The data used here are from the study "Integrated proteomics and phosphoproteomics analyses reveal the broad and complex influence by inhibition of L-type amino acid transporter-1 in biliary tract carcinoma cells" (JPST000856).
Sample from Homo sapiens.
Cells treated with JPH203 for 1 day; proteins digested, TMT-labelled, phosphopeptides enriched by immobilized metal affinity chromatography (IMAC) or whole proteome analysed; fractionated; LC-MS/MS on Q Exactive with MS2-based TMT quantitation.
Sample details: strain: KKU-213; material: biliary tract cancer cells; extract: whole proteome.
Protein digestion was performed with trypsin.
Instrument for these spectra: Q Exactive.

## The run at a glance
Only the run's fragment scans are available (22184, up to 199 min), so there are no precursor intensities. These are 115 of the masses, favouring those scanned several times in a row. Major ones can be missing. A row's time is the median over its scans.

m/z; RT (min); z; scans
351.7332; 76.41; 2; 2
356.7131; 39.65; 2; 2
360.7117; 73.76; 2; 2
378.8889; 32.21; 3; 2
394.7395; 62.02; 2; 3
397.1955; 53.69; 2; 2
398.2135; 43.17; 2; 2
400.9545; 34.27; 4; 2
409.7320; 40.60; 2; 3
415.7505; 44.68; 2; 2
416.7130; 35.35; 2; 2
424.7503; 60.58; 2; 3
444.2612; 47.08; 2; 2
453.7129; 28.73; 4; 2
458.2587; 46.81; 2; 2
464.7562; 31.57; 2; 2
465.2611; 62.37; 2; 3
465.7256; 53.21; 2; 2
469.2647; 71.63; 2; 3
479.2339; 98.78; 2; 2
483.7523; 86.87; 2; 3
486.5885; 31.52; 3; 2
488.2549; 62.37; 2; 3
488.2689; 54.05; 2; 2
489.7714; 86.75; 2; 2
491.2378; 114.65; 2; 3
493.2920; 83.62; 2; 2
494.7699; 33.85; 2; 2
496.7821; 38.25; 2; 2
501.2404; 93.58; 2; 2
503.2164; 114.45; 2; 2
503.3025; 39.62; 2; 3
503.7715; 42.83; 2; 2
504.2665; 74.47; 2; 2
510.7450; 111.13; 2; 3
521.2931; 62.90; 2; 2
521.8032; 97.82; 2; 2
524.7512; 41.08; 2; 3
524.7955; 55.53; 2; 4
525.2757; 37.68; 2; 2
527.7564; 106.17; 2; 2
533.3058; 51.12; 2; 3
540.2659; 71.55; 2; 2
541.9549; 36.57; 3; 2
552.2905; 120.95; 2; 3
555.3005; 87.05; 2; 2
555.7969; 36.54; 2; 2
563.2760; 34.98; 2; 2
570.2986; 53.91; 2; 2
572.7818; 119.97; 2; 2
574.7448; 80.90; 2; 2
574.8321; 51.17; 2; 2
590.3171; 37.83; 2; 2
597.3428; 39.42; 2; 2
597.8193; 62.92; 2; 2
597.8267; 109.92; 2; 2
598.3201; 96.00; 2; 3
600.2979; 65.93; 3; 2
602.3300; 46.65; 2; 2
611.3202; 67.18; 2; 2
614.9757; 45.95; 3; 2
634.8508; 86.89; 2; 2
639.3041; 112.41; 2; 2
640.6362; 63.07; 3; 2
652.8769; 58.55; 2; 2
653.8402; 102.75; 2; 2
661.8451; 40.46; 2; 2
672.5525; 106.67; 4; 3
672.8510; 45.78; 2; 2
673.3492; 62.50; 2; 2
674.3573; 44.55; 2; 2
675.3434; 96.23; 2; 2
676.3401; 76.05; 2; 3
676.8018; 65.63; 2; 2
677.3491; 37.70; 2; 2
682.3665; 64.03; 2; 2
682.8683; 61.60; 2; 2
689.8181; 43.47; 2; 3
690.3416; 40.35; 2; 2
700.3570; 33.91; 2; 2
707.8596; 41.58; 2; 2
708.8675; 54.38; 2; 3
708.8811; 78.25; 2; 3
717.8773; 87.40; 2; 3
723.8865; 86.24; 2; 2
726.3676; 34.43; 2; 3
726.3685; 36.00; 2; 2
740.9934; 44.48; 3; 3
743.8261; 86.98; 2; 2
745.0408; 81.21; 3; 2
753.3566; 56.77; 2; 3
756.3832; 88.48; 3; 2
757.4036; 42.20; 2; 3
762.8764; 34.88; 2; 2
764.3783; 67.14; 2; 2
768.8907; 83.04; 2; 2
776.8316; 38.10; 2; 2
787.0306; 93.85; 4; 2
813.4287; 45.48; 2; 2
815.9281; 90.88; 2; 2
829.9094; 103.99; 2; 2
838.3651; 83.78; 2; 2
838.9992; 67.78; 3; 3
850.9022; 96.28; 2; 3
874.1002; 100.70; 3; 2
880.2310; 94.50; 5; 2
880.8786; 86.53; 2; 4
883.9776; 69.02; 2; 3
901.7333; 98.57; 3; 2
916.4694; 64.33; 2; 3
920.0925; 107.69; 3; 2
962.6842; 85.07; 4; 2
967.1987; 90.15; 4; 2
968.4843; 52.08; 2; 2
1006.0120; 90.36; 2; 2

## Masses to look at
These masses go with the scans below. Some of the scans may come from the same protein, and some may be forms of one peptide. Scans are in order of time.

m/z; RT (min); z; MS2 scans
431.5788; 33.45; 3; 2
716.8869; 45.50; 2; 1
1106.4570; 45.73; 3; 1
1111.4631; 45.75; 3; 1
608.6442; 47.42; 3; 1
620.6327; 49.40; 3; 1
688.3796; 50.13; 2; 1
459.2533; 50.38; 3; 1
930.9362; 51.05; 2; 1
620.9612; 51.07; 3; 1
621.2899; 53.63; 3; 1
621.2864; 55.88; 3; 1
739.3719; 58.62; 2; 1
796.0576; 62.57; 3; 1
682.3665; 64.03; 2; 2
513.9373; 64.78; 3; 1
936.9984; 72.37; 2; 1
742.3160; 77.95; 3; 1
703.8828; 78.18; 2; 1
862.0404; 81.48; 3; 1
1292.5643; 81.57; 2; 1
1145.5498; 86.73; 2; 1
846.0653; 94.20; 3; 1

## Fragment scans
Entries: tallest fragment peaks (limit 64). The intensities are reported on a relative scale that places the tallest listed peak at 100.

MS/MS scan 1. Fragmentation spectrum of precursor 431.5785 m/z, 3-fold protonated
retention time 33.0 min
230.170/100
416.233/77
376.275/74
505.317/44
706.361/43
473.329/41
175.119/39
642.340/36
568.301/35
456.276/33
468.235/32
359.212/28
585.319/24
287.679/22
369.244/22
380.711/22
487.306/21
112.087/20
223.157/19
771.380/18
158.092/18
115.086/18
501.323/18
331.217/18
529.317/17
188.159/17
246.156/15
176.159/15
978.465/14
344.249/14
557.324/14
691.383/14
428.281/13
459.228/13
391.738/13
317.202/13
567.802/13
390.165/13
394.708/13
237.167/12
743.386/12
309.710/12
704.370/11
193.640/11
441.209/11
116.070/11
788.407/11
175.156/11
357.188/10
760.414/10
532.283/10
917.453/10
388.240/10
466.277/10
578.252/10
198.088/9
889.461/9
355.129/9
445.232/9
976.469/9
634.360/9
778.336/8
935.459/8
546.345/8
Ions assigned:
230.170  intact tag
376.275  y1
505.317  y2
642.340  b4-NH3
456.276  b2-NH3
585.319  b3-NH3
487.306  y2-H2O
112.087  immonium R-NH3
771.380  b5-NH3
691.383  y4
459.228  b6^2
394.708  b5^2
193.640  b1^2
788.407  b5
760.414  a5
917.453  b6
889.461  a6
445.232  y6-H2O^2
634.360  y3
Candidates, best first:
  [TMT6plex]-RSEGEEK[TMT6plex]: 0.99

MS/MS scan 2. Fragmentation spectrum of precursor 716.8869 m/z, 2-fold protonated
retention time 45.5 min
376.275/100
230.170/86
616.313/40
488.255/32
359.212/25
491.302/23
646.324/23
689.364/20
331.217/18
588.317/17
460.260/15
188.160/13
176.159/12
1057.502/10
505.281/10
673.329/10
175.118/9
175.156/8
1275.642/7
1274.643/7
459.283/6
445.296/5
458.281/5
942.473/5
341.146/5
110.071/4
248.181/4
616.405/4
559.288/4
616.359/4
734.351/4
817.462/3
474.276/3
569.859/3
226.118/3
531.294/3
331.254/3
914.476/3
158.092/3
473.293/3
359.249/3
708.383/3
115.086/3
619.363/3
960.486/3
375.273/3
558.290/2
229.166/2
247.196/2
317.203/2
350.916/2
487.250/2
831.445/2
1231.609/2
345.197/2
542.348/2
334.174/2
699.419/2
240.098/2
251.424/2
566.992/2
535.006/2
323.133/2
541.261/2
Ions assigned:
376.275  y1
230.170  intact tag
616.313  b3
488.255  b2
359.212  b1
491.302  y2
331.217  a1
588.317  a3
460.260  a2
1057.502  b7
942.473  b6
341.146  int. PQN[Deamidated]
817.462  y5
474.276  y2-NH3
226.118  int. PQ
914.476  a6
473.293  y2-H2O
359.249  y1-NH3
619.363  y3
Candidates, best first:
  [TMT6plex]-EEQTPQN[Deamidated]K[TMT6plex]: 0.99

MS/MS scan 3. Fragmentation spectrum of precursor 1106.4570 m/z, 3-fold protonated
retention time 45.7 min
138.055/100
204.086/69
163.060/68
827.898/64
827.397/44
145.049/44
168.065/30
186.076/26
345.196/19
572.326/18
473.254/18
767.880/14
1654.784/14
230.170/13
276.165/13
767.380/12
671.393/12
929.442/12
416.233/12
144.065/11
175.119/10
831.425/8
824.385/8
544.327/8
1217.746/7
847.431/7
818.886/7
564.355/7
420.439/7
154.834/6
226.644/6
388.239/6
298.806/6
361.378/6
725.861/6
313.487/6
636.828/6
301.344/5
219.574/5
Ions assigned:
138.055  HexNAc fragment
204.086  HexNAc
827.898  Y1^2 M+1
827.397  Y1^2
168.065  HexNAc-2H2O
186.076  HexNAc-H2O
345.196  b1
572.326  b4
473.254  b3
230.170  intact tag
276.165  y2
671.393  b5
416.233  b2
144.065  HexNAc fragment
175.119  y1
831.425  b6
544.327  a4
388.239  a2
725.861  Y0^2
Candidates, best first:
  [TMT6plex]-DAGVVC[Carbamidomethyl]TN[Glycan:HexNAc2Hex9]ETR selected as M+2: 0.90

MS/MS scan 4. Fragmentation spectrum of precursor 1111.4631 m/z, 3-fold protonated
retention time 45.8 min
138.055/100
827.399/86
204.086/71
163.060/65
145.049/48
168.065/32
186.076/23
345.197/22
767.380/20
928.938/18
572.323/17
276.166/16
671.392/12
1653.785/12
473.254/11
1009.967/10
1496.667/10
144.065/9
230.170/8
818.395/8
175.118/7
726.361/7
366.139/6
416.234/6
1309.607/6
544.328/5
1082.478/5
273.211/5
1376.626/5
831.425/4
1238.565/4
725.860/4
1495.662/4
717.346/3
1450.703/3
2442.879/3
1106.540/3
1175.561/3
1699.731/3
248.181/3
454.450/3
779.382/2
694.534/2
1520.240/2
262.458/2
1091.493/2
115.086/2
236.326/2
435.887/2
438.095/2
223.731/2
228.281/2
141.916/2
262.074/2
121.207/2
Ions assigned:
138.055  HexNAc fragment
827.399  Y1^2
204.086  HexNAc
168.065  HexNAc-2H2O
186.076  HexNAc-H2O
345.197  b1
928.938  Y2^2
572.323  b4
276.166  y2
671.392  b5
1653.785  Y1
473.254  b3
1009.967  Y3^2
144.065  HexNAc fragment
230.170  intact tag
175.118  y1
366.139  HexHexNAc
416.234  b2
544.328  a4
831.425  b6
725.860  Y0^2
1450.703  Y0
1175.561  b9
Candidates, best first:
  [TMT6plex]-DAGVVC[Carbamidomethyl]TNETR, glycosylated (about 1882 Da of glycan, composition uncertain): 0.90

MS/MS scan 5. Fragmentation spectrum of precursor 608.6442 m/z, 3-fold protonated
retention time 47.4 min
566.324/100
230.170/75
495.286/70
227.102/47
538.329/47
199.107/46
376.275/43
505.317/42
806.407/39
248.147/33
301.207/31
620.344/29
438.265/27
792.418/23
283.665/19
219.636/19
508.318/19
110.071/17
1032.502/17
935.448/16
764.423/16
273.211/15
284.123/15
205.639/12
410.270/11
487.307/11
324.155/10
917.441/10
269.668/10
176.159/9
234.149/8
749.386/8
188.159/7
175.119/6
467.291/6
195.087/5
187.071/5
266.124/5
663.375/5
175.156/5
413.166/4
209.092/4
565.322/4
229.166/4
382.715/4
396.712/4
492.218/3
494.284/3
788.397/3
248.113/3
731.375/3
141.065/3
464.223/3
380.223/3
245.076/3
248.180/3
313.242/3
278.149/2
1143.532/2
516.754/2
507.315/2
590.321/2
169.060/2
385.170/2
Ions assigned:
566.324  b4
230.170  intact tag
495.286  b3
227.102  int. PE
538.329  a4
199.107  int. PE-CO
376.275  y1
505.317  y2
806.407  y5
248.147  b3^2
301.207  b1
620.344  y3
438.265  b2
792.418  b6
283.665  b4^2
219.636  b2^2
110.071  immonium H
1032.502  y7
935.448  y6
764.423  a6
273.211  a1
284.123  int. PEG
410.270  a2
487.307  y2-H2O
324.155  int. PEP
917.441  y6-H2O
749.386  y4
467.291  a3
195.087  int. HG
187.071  int. EG
266.124  int. HGA
663.375  b5
413.166  int. EPEG
209.092  int. PE-H2O
396.712  b6^2
788.397  y5-H2O
731.375  y4-H2O
245.076  int. ED
1143.532  y8-H2O
516.754  y7^2
169.060  int. EG-H2O
Candidates, best first:
  [TMT6plex]-AHGAPEPEGEDEK[TMT6plex]: 0.99

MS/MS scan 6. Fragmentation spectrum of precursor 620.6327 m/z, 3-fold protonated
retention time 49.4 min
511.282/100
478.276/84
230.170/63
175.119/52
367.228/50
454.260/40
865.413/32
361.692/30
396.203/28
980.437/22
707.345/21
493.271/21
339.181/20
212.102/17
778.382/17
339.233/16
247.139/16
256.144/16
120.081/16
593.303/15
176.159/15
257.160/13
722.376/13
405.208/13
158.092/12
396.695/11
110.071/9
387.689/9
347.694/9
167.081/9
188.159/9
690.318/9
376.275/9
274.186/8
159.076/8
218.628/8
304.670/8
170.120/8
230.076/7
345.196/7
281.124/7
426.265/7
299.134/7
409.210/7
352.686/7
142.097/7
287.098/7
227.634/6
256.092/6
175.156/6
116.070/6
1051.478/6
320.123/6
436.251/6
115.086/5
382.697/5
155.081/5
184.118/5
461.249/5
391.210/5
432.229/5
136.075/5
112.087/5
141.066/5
Ions assigned:
511.282  b3
478.276  y4
230.170  intact tag
175.119  y1
367.228  b1
454.260  b2
865.413  y8
361.692  b5^2
396.203  b6-H2O^2
980.437  y9
707.345  y6
493.271  b3-H2O
212.102  int. PN
778.382  y7
339.233  a1
247.139  b3-H2O^2
256.144  b3^2
120.081  immonium F
593.303  y5
257.160  y2-NH3
722.376  b5
405.208  b6^2
158.092  y1-NH3
396.695  b6-NH3^2
110.071  immonium H
690.318  y6-NH3
274.186  y2
159.076  int. SA
218.628  b2-H2O^2
304.670  b4^2
230.076  int. ND
281.124  int. PNS-H2O
426.265  a2
299.134  int. PNS
352.686  b5-H2O^2
287.098  int. NDG
227.634  b2^2
1051.478  y10
320.123  int. DGF
436.251  b2-H2O
155.081  int. GP
184.118  b1^2
461.249  y4-NH3
112.087  immonium R-NH3
141.066  int. SA-H2O
Candidates, best first:
  [TMT6plex]-HSGPNSADSANDGFVR: 0.99

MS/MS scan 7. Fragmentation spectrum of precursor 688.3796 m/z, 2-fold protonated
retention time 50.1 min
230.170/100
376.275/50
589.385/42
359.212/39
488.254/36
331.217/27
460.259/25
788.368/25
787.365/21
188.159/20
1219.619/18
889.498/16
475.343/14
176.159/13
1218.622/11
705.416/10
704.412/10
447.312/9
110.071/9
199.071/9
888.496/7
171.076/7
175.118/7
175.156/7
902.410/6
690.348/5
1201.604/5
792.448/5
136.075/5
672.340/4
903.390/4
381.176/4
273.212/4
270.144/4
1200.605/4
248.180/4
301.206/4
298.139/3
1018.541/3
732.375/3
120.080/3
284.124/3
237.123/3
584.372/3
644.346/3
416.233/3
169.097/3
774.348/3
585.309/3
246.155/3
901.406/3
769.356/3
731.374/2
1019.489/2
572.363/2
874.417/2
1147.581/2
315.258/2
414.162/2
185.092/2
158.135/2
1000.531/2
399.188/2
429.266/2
Ions assigned:
230.170  intact tag
376.275  y1
589.385  y3
359.212  b1
488.254  b2
331.217  a1
460.259  a2
787.365  b5
475.343  y2
704.412  y4
888.496  y6
672.340  b4
644.346  a4
585.309  b3
901.406  b6
769.356  b5-H2O
572.363  y3-NH3
414.162  int. PSN[Deamidated]N
185.092  int. PS
Candidates, best first:
  [TMT6plex]-EEPSN[Deamidated]NVK[TMT6plex]: 0.99

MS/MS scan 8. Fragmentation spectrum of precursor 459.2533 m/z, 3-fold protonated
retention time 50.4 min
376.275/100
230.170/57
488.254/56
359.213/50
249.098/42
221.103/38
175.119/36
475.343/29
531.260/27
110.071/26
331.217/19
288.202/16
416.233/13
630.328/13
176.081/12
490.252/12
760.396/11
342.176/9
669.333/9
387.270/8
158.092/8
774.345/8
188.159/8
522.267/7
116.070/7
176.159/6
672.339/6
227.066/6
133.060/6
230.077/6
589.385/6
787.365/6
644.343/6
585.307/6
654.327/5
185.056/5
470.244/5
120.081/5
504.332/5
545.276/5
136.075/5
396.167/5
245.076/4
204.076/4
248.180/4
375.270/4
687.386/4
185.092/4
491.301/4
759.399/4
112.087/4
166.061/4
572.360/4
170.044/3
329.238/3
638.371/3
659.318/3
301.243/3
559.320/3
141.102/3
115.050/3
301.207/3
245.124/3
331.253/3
Same neutral mass as scan 7, in a different charge state and at about the same time. The peaks in common include scan 7's b1, b2, b3, b4, b5, y1, y2 and y3.
Ions assigned:
376.275  y1
230.170  intact tag
488.254  b2
359.213  b1
475.343  y2
331.217  a1
672.339  b4
589.385  y3
787.365  b5
644.343  a4
585.307  b3
654.327  b4-H2O
470.244  b2-H2O
687.386  y4-NH3
572.360  y3-NH3
Candidates, best first:
  [TMT6plex]-EEPSN[Deamidated]NVK[TMT6plex]: 0.99

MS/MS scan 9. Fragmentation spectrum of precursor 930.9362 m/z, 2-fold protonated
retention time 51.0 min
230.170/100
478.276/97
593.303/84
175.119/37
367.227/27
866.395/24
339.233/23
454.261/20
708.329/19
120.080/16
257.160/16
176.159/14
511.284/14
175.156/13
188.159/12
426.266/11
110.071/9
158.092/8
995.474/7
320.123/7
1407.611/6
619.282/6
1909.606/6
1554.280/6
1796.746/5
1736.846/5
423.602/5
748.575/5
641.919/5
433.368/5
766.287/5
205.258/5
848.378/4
Against scan 6, this peptide measures about 0.98 Da heavier. Recurring here: scan 6's b1, b2, b3, y1, y4 and y5. Moved by the same mass: that scan's y6 to 708.329, y8 to 866.395.
Ions assigned:
230.170  intact tag
478.276  y4
593.303  y5
175.119  y1
367.227  b1
866.395  y8
339.233  a1
454.261  b2
708.329  y6
120.080  immonium F
257.160  y2-NH3
511.284  b3
426.266  a2
110.071  immonium H
158.092  y1-NH3
995.474  b8
320.123  int. DGF
1407.611  y14
Candidates, best first:
  [TMT6plex]-HSGPNSADSAN[Deamidated]DGFVR: 0.99

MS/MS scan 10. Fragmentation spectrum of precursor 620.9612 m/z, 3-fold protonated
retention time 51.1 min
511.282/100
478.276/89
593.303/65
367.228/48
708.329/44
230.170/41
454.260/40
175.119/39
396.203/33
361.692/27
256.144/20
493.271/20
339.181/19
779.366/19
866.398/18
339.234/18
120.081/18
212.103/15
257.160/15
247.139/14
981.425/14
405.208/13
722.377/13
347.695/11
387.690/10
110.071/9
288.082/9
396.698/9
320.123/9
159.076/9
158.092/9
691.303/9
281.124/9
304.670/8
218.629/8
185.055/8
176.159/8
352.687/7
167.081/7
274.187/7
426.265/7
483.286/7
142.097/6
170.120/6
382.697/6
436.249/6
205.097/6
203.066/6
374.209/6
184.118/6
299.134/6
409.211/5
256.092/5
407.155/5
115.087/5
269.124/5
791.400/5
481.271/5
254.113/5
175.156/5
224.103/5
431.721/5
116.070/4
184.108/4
The same neutral mass as scan 9, in a different charge state and at about the same time. The peaks in common include scan 9's b1, b2, b3, y1, y4, y5, y6 and y8.
Ions assigned:
511.282  b3
478.276  y4
593.303  y5
367.228  b1
708.329  y6
230.170  intact tag
454.260  b2
175.119  y1
396.203  b6-H2O^2
361.692  b5^2
256.144  b3^2
493.271  b3-H2O
779.366  y7
866.398  y8
339.234  a1
120.081  immonium F
212.103  int. PN
257.160  y2-NH3
247.139  b3-H2O^2
981.425  y9
405.208  b6^2
722.377  b5
110.071  immonium H
288.082  int. N[Deamidated]DG
396.698  b6-NH3^2
320.123  int. DGF
159.076  int. SA
158.092  y1-NH3
691.303  y6-NH3
281.124  int. PNS-H2O
304.670  b4^2
218.629  b2-H2O^2
185.055  int. DS-H2O
352.687  b5-H2O^2
274.187  y2
426.265  a2
483.286  a3
436.249  b2-H2O
205.097  int. GF
203.066  int. DS
184.118  b1^2
299.134  int. PNS
269.124  int. GPN
791.400  b6-H2O
431.721  b7-H2O^2
184.108  int. PN-CO
Candidates, best first:
  [TMT6plex]-HSGPNSADSAN[Deamidated]DGFVR: 0.99

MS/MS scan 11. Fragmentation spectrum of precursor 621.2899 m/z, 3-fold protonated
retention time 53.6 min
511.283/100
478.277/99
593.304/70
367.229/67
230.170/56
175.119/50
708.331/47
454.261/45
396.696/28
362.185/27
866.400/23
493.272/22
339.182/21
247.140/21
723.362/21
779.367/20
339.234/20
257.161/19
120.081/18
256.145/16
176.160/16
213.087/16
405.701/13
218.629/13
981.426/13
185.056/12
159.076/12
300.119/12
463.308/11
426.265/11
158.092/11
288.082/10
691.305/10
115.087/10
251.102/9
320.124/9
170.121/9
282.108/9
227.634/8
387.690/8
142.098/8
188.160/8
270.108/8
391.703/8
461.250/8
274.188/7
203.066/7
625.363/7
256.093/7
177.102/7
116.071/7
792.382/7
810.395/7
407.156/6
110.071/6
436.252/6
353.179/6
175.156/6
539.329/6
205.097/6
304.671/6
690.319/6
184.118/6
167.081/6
Compared with scan 10, this peptide measures about 0.99 Da heavier. The peaks in common include that scan's y1, y2, y4, y5, y6, y7, y8 and y9. Moved by the same mass, divided by the ion's charge: scan 10's b5 to 723.362, b5^2 to 362.185, b6^2 to 405.701.
Ions assigned:
511.283  b3
478.277  y4
593.304  y5
367.229  b1
230.170  intact tag
175.119  y1
708.331  y6
454.261  b2
396.696  b6-H2O^2
362.185  b5^2
866.400  y8
493.272  b3-H2O
247.140  b3-H2O^2
723.362  b5
779.367  y7
339.234  a1
257.161  y2-NH3
120.081  immonium F
256.145  b3^2
213.087  int. PN[Deamidated]
405.701  b6^2
218.629  b2-H2O^2
981.426  y9
185.056  int. N[Deamidated]S-H2O
159.076  int. SA
300.119  int. PN[Deamidated]S
426.265  a2
158.092  y1-NH3
288.082  int. N[Deamidated]DG
691.305  y6-NH3
320.124  int. DGF
282.108  int. PN[Deamidated]S-H2O
227.634  b2^2
270.108  int. GPN[Deamidated]
461.250  y4-NH3
274.188  y2
203.066  int. N[Deamidated]S
177.102  int. GF-CO
792.382  b6-H2O
810.395  b6
110.071  immonium H
436.252  b2-H2O
353.179  b5-H2O^2
205.097  int. GF
304.671  b4^2
690.319  y6-H2O
184.118  b1^2
Candidates, best first:
  [TMT6plex]-HSGPN[Deamidated]SADSAN[Deamidated]DGFVR: 0.99

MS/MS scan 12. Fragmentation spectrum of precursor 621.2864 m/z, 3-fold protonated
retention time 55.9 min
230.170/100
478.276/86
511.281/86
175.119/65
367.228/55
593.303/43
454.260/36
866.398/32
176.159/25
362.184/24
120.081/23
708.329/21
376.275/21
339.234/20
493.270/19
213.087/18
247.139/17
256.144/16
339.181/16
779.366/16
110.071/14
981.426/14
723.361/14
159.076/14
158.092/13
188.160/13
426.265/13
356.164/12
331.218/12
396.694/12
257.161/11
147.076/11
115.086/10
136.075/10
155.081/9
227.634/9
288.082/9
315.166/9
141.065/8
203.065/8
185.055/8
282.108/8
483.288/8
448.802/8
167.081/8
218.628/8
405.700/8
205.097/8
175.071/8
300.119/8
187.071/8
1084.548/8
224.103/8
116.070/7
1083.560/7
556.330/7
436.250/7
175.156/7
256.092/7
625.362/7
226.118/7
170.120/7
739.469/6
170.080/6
The same precursor as scan 11, but 2 min later. Shared peaks include scan 11's b6^2, y1, y4, y5, y6, y7, y8 and y9.
Ions assigned:
230.170  intact tag
478.276  y4
511.281  b3
175.119  y1
367.228  b1
593.303  y5
454.260  b2
866.398  y8
362.184  b5^2
120.081  immonium F
708.329  y6
339.234  a1
493.270  b3-H2O
213.087  int. PN[Deamidated]
247.139  b3-H2O^2
256.144  b3^2
779.366  y7
110.071  immonium H
981.426  y9
723.361  b5
159.076  int. SA
158.092  y1-NH3
426.265  a2
396.694  b6-H2O^2
257.161  y2-NH3
155.081  int. GP
227.634  b2^2
288.082  int. N[Deamidated]DG
141.065  int. SA-H2O
203.065  int. N[Deamidated]S
185.055  int. N[Deamidated]S-H2O
282.108  int. PN[Deamidated]S-H2O
483.288  a3
218.628  b2-H2O^2
405.700  b6^2
205.097  int. GF
175.071  int. N[Deamidated]S-CO
300.119  int. PN[Deamidated]S
187.071  int. AD
436.250  b2-H2O
Candidates, best first:
  [TMT6plex]-HSGPN[Deamidated]SADSAN[Deamidated]DGFVR: 0.98

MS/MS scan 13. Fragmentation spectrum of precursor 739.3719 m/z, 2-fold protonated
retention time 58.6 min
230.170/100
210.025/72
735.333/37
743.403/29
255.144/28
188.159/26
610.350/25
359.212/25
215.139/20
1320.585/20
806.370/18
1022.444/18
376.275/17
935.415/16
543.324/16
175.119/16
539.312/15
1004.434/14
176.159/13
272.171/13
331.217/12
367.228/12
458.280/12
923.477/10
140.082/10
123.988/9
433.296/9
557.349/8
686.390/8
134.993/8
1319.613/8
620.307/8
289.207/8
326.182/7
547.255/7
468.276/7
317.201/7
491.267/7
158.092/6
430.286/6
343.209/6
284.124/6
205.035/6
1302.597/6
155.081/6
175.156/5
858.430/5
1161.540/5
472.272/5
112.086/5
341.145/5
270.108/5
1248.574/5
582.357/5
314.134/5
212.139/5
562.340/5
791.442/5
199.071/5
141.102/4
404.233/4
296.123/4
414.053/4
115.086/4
Ions assigned:
230.170  intact tag
735.333  b5
743.403  y7
255.144  y2-NH3
806.370  b6
1022.444  b8
935.415  b7
543.324  y5
175.119  y1
1004.434  b8-H2O
272.171  y2
620.307  b4
289.207  a1
326.182  y3-NH3
317.201  b1
491.267  b3
158.092  y1-NH3
343.209  y3
858.430  y8
1161.540  y11
112.086  immonium R-NH3
404.233  b2
Candidates, best first:
  [TMT6plex]-SSSEDAESLAPR: 0.99

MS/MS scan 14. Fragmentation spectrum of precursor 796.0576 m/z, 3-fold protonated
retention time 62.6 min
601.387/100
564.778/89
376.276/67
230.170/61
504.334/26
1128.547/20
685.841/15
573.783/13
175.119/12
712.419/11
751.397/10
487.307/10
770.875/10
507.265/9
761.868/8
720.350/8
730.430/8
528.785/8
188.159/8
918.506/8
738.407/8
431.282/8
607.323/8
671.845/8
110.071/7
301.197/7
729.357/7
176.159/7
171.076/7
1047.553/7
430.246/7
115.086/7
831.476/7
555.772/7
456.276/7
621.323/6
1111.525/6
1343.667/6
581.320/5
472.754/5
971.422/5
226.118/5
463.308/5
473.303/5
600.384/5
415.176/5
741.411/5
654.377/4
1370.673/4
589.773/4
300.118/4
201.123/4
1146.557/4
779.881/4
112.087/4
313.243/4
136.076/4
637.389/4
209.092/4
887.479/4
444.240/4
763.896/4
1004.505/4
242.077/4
Ions assigned:
601.387  y3
564.778  b9-H3PO4^2
376.276  y1
230.170  intact tag
504.334  y2
1128.547  b9-H3PO4
685.841  b11-H3PO4^2
712.419  y4-H2O
487.307  y2-NH3
507.265  b8-H3PO4^2
730.430  y4
918.506  y6
301.197  y3^2
729.357  b12-H3PO4^2
1047.553  y7
831.476  y5
456.276  b2-NH3
621.323  b10-H3PO4^2
472.754  b7^2
226.118  int. PQ
473.303  b2
741.411  b5-NH3
654.377  b4-NH3
1370.673  b11-H3PO4
779.881  b13-H3PO4^2
112.087  immonium R-NH3
887.479  b6
444.240  b6^2
Candidates, best first:
  [TMT6plex]-SRPTSEGS[Phospho]DIESTEPQK[TMT6plex]: 0.99

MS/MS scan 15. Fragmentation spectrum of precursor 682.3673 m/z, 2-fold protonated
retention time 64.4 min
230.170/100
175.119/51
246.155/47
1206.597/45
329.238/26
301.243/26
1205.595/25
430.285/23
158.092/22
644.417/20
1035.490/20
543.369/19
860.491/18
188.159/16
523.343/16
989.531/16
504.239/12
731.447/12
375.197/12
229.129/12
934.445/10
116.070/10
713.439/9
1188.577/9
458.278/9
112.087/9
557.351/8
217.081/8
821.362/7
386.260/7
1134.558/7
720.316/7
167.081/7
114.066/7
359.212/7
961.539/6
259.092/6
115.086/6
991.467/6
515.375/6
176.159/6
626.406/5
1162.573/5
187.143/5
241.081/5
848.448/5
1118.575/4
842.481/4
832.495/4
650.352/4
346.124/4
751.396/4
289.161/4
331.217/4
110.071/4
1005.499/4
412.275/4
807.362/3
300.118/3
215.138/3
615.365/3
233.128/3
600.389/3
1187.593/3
Ions assigned:
230.170  intact tag
175.119  y1
246.155  y2
329.238  b1
301.243  a1
430.285  b2
158.092  y1-NH3
644.417  b4
1035.490  y9
543.369  b3
860.491  b6
989.531  b7
504.239  y4
731.447  b5
375.197  y3
229.129  y2-NH3
934.445  y8
713.439  b5-H2O
112.087  immonium R-NH3
217.081  int. SE
821.362  y7
720.316  y6
961.539  a7
259.092  int. EE
515.375  a3
626.406  b4-H2O
187.143  int. TL-CO
241.081  int. EE-H2O
1118.575  b8
842.481  b6-H2O
832.495  a6
346.124  int. SEE
412.275  b2-H2O
215.138  int. TL
Candidates, best first:
  [TMT6plex]-VTLTSEEEAR: 0.99

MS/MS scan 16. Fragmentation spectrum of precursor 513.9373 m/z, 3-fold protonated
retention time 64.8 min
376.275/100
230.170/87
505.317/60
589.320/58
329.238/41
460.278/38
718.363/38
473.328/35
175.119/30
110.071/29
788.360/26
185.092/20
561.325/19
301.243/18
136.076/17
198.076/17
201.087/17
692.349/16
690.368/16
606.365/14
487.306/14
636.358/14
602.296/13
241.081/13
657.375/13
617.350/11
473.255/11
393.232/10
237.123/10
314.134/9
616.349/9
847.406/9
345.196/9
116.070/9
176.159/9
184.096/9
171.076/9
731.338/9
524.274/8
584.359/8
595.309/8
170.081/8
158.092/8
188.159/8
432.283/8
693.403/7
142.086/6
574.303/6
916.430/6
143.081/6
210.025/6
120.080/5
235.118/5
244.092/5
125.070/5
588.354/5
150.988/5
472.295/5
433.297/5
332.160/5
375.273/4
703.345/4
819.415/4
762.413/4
Ions assigned:
376.275  y1
230.170  intact tag
505.317  y2
589.320  b3
329.238  b1
460.278  b2
718.363  b4
561.325  a3
301.243  a1
690.368  a4
606.365  y3
487.306  y2-H2O
847.406  b5
432.283  a2
693.403  y4
916.430  b6-H2O
588.354  y3-H2O
819.415  a5
Candidates, best first:
  [TMT6plex]-VMEEESTEK[TMT6plex]: 0.99

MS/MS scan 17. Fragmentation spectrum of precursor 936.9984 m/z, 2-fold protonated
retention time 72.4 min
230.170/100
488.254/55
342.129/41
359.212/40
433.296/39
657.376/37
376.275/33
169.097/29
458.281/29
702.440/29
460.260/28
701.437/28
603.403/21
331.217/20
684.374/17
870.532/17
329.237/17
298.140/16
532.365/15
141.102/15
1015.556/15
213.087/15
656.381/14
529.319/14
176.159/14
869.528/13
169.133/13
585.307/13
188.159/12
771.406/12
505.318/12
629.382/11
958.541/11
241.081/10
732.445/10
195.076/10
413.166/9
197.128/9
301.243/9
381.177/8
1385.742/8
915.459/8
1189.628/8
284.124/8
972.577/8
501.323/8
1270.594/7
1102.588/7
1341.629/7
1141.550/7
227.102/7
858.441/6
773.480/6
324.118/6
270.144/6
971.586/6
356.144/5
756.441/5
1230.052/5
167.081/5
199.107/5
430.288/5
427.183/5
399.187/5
Ions assigned:
230.170  intact tag
488.254  b2
359.212  b1
433.296  y2
376.275  y1
460.260  a2
603.403  y4
331.217  a1
684.374  b4
532.365  y3
1015.556  y8
656.381  a4
585.307  b3
771.406  b5
958.541  y7
732.445  y5
413.166  int. GPEE
1385.742  y12
915.459  b7
1189.628  y10
284.124  int. GPE
1270.594  b10
1102.588  y9
1341.629  b11
1141.550  b9
858.441  b6
356.144  int. PEE
427.183  int. PEEA
Candidates, best first:
  [TMT6plex]-EEPVSSGPEEAVGK[TMT6plex]: 0.99

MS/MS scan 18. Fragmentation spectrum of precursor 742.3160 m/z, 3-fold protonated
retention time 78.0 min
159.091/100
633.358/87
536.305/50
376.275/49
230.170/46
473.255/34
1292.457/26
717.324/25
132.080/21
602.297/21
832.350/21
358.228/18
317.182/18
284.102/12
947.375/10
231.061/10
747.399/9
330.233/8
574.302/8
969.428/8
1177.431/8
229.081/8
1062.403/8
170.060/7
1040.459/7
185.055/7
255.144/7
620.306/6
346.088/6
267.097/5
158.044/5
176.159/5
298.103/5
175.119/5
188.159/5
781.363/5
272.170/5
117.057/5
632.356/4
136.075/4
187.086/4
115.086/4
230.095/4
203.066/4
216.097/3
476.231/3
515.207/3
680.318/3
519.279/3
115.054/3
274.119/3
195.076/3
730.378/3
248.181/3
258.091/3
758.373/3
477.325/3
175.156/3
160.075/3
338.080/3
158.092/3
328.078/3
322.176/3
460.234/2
Ions assigned:
159.091  immonium W
633.358  y3
536.305  y2
376.275  y1
230.170  intact tag
473.255  b2
1292.457  b9
717.324  b4
602.297  b3
832.350  b5
358.228  b1
317.182  y3^2
947.375  b6
231.061  int. N[Deamidated]D
747.399  y4
330.233  a1
574.302  a3
1177.431  b8
1062.403  b7
346.088  int. N[Deamidated]DD
230.095  int. PC[Carbamidomethyl]-CO
203.066  int. N[Deamidated]D-CO
519.279  y2-NH3
730.378  y4-NH3
258.091  int. PC[Carbamidomethyl]
Candidates, best first:
  [TMT6plex]-QDEN[Deamidated]DDDDDWNPC[Carbamidomethyl]K[TMT6plex]: 0.99

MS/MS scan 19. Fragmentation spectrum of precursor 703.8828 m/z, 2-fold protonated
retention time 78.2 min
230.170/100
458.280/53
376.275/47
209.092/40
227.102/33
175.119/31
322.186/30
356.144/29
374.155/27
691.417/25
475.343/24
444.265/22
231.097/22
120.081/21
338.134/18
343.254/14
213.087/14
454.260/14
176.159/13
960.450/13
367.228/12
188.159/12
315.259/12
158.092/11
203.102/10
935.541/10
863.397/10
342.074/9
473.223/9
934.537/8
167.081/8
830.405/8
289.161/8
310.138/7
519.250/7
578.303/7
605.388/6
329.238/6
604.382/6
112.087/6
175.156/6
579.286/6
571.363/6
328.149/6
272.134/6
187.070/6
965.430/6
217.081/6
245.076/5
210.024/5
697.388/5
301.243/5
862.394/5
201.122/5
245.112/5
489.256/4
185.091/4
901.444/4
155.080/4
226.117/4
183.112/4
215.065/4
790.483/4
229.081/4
Ions assigned:
230.170  intact tag
376.275  y1
227.102  b2-H2O
356.144  b3-H2O
374.155  b3
691.417  y4
475.343  y2
473.223  b4
934.537  y7
604.382  y3
245.112  b2
790.483  y5
Candidates, best first:
  [Acetyl]-TTEVGSVSEVK[TMT6plex]: 0.99

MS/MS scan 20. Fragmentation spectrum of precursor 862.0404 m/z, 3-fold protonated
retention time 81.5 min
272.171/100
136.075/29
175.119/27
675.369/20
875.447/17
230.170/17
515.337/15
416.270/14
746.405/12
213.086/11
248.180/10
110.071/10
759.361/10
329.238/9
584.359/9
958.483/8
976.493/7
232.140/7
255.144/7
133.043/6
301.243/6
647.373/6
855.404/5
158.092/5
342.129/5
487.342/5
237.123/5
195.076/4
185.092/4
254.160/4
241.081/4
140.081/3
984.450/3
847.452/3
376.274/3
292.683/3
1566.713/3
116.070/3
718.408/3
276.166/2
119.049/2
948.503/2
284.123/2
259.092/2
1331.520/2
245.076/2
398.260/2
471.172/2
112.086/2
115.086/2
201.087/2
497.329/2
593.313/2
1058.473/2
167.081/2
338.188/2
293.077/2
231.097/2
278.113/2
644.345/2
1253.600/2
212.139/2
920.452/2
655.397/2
Ions assigned:
272.171  y2
136.075  immonium Y
175.119  y1
675.369  b4
875.447  b6
230.170  intact tag
515.337  b3
416.270  b2
746.405  b5
213.086  int. PD
329.238  b1
958.483  b7-H2O
976.493  b7
255.144  y2-NH3
133.043  immonium C(cam)
301.243  a1
647.373  a4
158.092  y1-NH3
342.129  int. PDE
487.342  a3
185.092  int. PD-CO
254.160  y2-H2O
241.081  int. EE-H2O
847.452  a6
718.408  a5
948.503  a7
259.092  int. EE
1331.520  y11
245.076  int. DE
398.260  b2-H2O
471.172  int. PDEE
112.086  immonium R-NH3
201.087  int. AE
497.329  b3-H2O
231.097  int. ET
278.113  int. YN
1253.600  b9
Candidates, best first:
  [TMT6plex]-VSVC[Carbamidomethyl]AETYNPDEEEEDTDPR: 0.90

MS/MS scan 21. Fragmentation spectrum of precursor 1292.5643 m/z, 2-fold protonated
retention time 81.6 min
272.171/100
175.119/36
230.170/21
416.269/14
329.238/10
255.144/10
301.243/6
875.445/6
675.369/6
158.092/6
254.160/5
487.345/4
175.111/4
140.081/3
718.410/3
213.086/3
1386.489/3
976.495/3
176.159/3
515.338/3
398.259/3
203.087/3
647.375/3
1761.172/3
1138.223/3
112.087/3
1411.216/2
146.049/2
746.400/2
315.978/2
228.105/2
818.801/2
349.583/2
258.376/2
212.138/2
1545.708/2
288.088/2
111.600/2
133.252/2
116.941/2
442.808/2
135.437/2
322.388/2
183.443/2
Same neutral mass as scan 20, at another charge and at about the same time. Shared peaks include that scan's b2, b3, b4, b5, b6, b7, y1 and y2.
Ions assigned:
272.171  y2
175.119  y1
230.170  intact tag
416.269  b2
329.238  b1
255.144  y2-NH3
301.243  a1
875.445  b6
675.369  b4
158.092  y1-NH3
254.160  y2-H2O
487.345  a3
718.410  a5
213.086  int. PD
976.495  b7
515.338  b3
398.259  b2-H2O
647.375  a4
112.087  immonium R-NH3
746.400  b5
Candidates, best first:
  [TMT6plex]-VSVC[Carbamidomethyl]AETYNPDEEEEDTDPR: 0.90

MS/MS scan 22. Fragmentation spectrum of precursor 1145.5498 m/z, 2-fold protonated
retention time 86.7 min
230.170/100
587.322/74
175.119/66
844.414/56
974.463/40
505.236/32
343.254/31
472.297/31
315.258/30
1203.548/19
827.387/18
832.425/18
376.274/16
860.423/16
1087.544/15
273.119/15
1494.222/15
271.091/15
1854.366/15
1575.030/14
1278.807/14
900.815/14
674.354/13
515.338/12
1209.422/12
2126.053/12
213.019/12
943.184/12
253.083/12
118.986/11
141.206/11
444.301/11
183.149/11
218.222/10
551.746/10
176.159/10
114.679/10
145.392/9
Ions assigned:
230.170  intact tag
587.322  b3
175.119  y1
844.414  y7
974.463  b7
505.236  y4
343.254  b1
472.297  b2
315.258  a1
1203.548  y10
827.387  y7-NH3
832.425  a6
860.423  b6
1087.544  b8
273.119  y2-NH3
674.354  b4
444.301  a2
Candidates, best first:
  [TMT6plex]-IEDSGENLETEPLESQDR: 0.99

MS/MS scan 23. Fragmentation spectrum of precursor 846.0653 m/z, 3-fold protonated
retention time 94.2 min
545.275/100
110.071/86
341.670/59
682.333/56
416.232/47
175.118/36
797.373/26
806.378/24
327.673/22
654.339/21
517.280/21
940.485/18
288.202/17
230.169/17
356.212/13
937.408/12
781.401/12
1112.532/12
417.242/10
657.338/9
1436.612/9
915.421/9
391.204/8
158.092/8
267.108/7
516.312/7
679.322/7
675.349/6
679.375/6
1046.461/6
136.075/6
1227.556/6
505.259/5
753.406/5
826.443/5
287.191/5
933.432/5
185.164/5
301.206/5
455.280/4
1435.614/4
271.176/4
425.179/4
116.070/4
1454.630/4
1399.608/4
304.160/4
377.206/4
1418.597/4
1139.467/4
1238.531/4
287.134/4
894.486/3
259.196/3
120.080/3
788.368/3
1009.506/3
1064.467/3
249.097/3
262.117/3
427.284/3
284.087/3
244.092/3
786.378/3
Ions assigned:
545.275  b3
110.071  immonium H
341.670  b4^2
682.333  b4
416.232  b2
175.118  y1
654.339  a4
517.280  a3
940.485  y7
230.169  intact tag
781.401  b5
1112.532  y9
417.242  y3
391.204  b5^2
158.092  y1-NH3
267.108  int. EH
516.312  y4
679.375  y5
136.075  immonium Y
1227.556  y10
505.259  b7^2
753.406  a5
826.443  y6
301.206  b1
425.179  int. NFY
1399.608  y12
304.160  y2
287.134  y2-NH3
894.486  b6
120.080  immonium F
1009.506  b7
249.097  int. EH-H2O
262.117  int. NF
244.092  int. DQ
Candidates, best first:
  [TMT6plex]-ADEHVIDQGDDGDNFYVIER: 0.99

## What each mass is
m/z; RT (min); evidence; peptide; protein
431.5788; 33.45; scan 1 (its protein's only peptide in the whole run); [TMT6plex]-RSEGEEK[TMT6plex]; AKTIP (rests on one peptide)
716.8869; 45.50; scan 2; [TMT6plex]-EEQTPQN[Deamidated]K[TMT6plex]; LDHA
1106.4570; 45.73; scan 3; [TMT6plex]-DAGVVC[Carbamidomethyl]TN[Glycan:HexNAc2Hex9]ETR selected as M+2; LGALS3BP
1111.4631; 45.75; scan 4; [TMT6plex]-DAGVVC[Carbamidomethyl]TNETR carrying about 1882 Da of N-glycan of unsettled composition; LGALS3BP
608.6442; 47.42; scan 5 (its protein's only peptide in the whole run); [TMT6plex]-AHGAPEPEGEDEK[TMT6plex]; NFKBIB (rests on one peptide)
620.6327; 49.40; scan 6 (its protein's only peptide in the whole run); [TMT6plex]-HSGPNSADSANDGFVR; HNRNPF (rests on one peptide)
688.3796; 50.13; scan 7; [TMT6plex]-EEPSN[Deamidated]NVK[TMT6plex]; KPNB1
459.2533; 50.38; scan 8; [TMT6plex]-EEPSN[Deamidated]NVK[TMT6plex]; KPNB1
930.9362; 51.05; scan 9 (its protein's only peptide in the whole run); [TMT6plex]-HSGPNSADSAN[Deamidated]DGFVR; HNRNPF (rests on one peptide)
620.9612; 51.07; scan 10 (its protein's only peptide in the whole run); [TMT6plex]-HSGPNSADSAN[Deamidated]DGFVR; HNRNPF (rests on one peptide)
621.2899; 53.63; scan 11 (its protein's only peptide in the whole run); [TMT6plex]-HSGPN[Deamidated]SADSAN[Deamidated]DGFVR; HNRNPF (rests on one peptide)
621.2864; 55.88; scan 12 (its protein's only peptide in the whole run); [TMT6plex]-HSGPN[Deamidated]SADSAN[Deamidated]DGFVR; HNRNPF (rests on one peptide)
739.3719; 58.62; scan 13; [TMT6plex]-SSSEDAESLAPR; LARP7
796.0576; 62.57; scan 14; [TMT6plex]-SRPTSEGS[Phospho]DIESTEPQK[TMT6plex]; LARP7
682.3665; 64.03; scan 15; [TMT6plex]-VTLTSEEEAR; LDHA
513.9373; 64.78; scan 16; [TMT6plex]-VMEEESTEK[TMT6plex]; LARP7
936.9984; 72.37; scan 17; [TMT6plex]-EEPVSSGPEEAVGK[TMT6plex]; NOP56
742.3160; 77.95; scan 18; [TMT6plex]-QDEN[Deamidated]DDDDDWNPC[Carbamidomethyl]K[TMT6plex]; KPNB1
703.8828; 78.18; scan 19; [Acetyl]-TTEVGSVSEVK[TMT6plex]; EPB41L2
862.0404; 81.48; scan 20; [TMT6plex]-VSVC[Carbamidomethyl]AETYNPDEEEEDTDPR; PRKAR2A
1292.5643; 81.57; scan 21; [TMT6plex]-VSVC[Carbamidomethyl]AETYNPDEEEEDTDPR; PRKAR2A
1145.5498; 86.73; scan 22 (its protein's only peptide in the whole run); [TMT6plex]-IEDSGENLETEPLESQDR; RPP38 (rests on one peptide)
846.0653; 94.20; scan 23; [TMT6plex]-ADEHVIDQGDDGDNFYVIER; PRKAR2A

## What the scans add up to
- Scans 2 and 15: 2 peptides of L-lactate dehydrogenase A chain (LDHA, P00338). These scans cover residues 15-22 and 306-315 of its 332 residues.
- Scans 7, 8 and 18: 2 peptides of Importin subunit beta-1 (KPNB1, Q14974). These scans cover residues 184-191 and 333-346 of its 876 residues.
- Scans 13, 14 and 16: 3 peptides of La-related protein 7 (LARP7, Q4G0J3). These scans cover residues 11-19, 254-270 and 298-309 of its 582 residues.
- Scans 20, 21 and 23: 2 peptides of cAMP-dependent protein kinase type II-alpha regulatory subunit (PRKAR2A, P13861). These scans cover residues 98-117 and 162-181 of its 404 residues.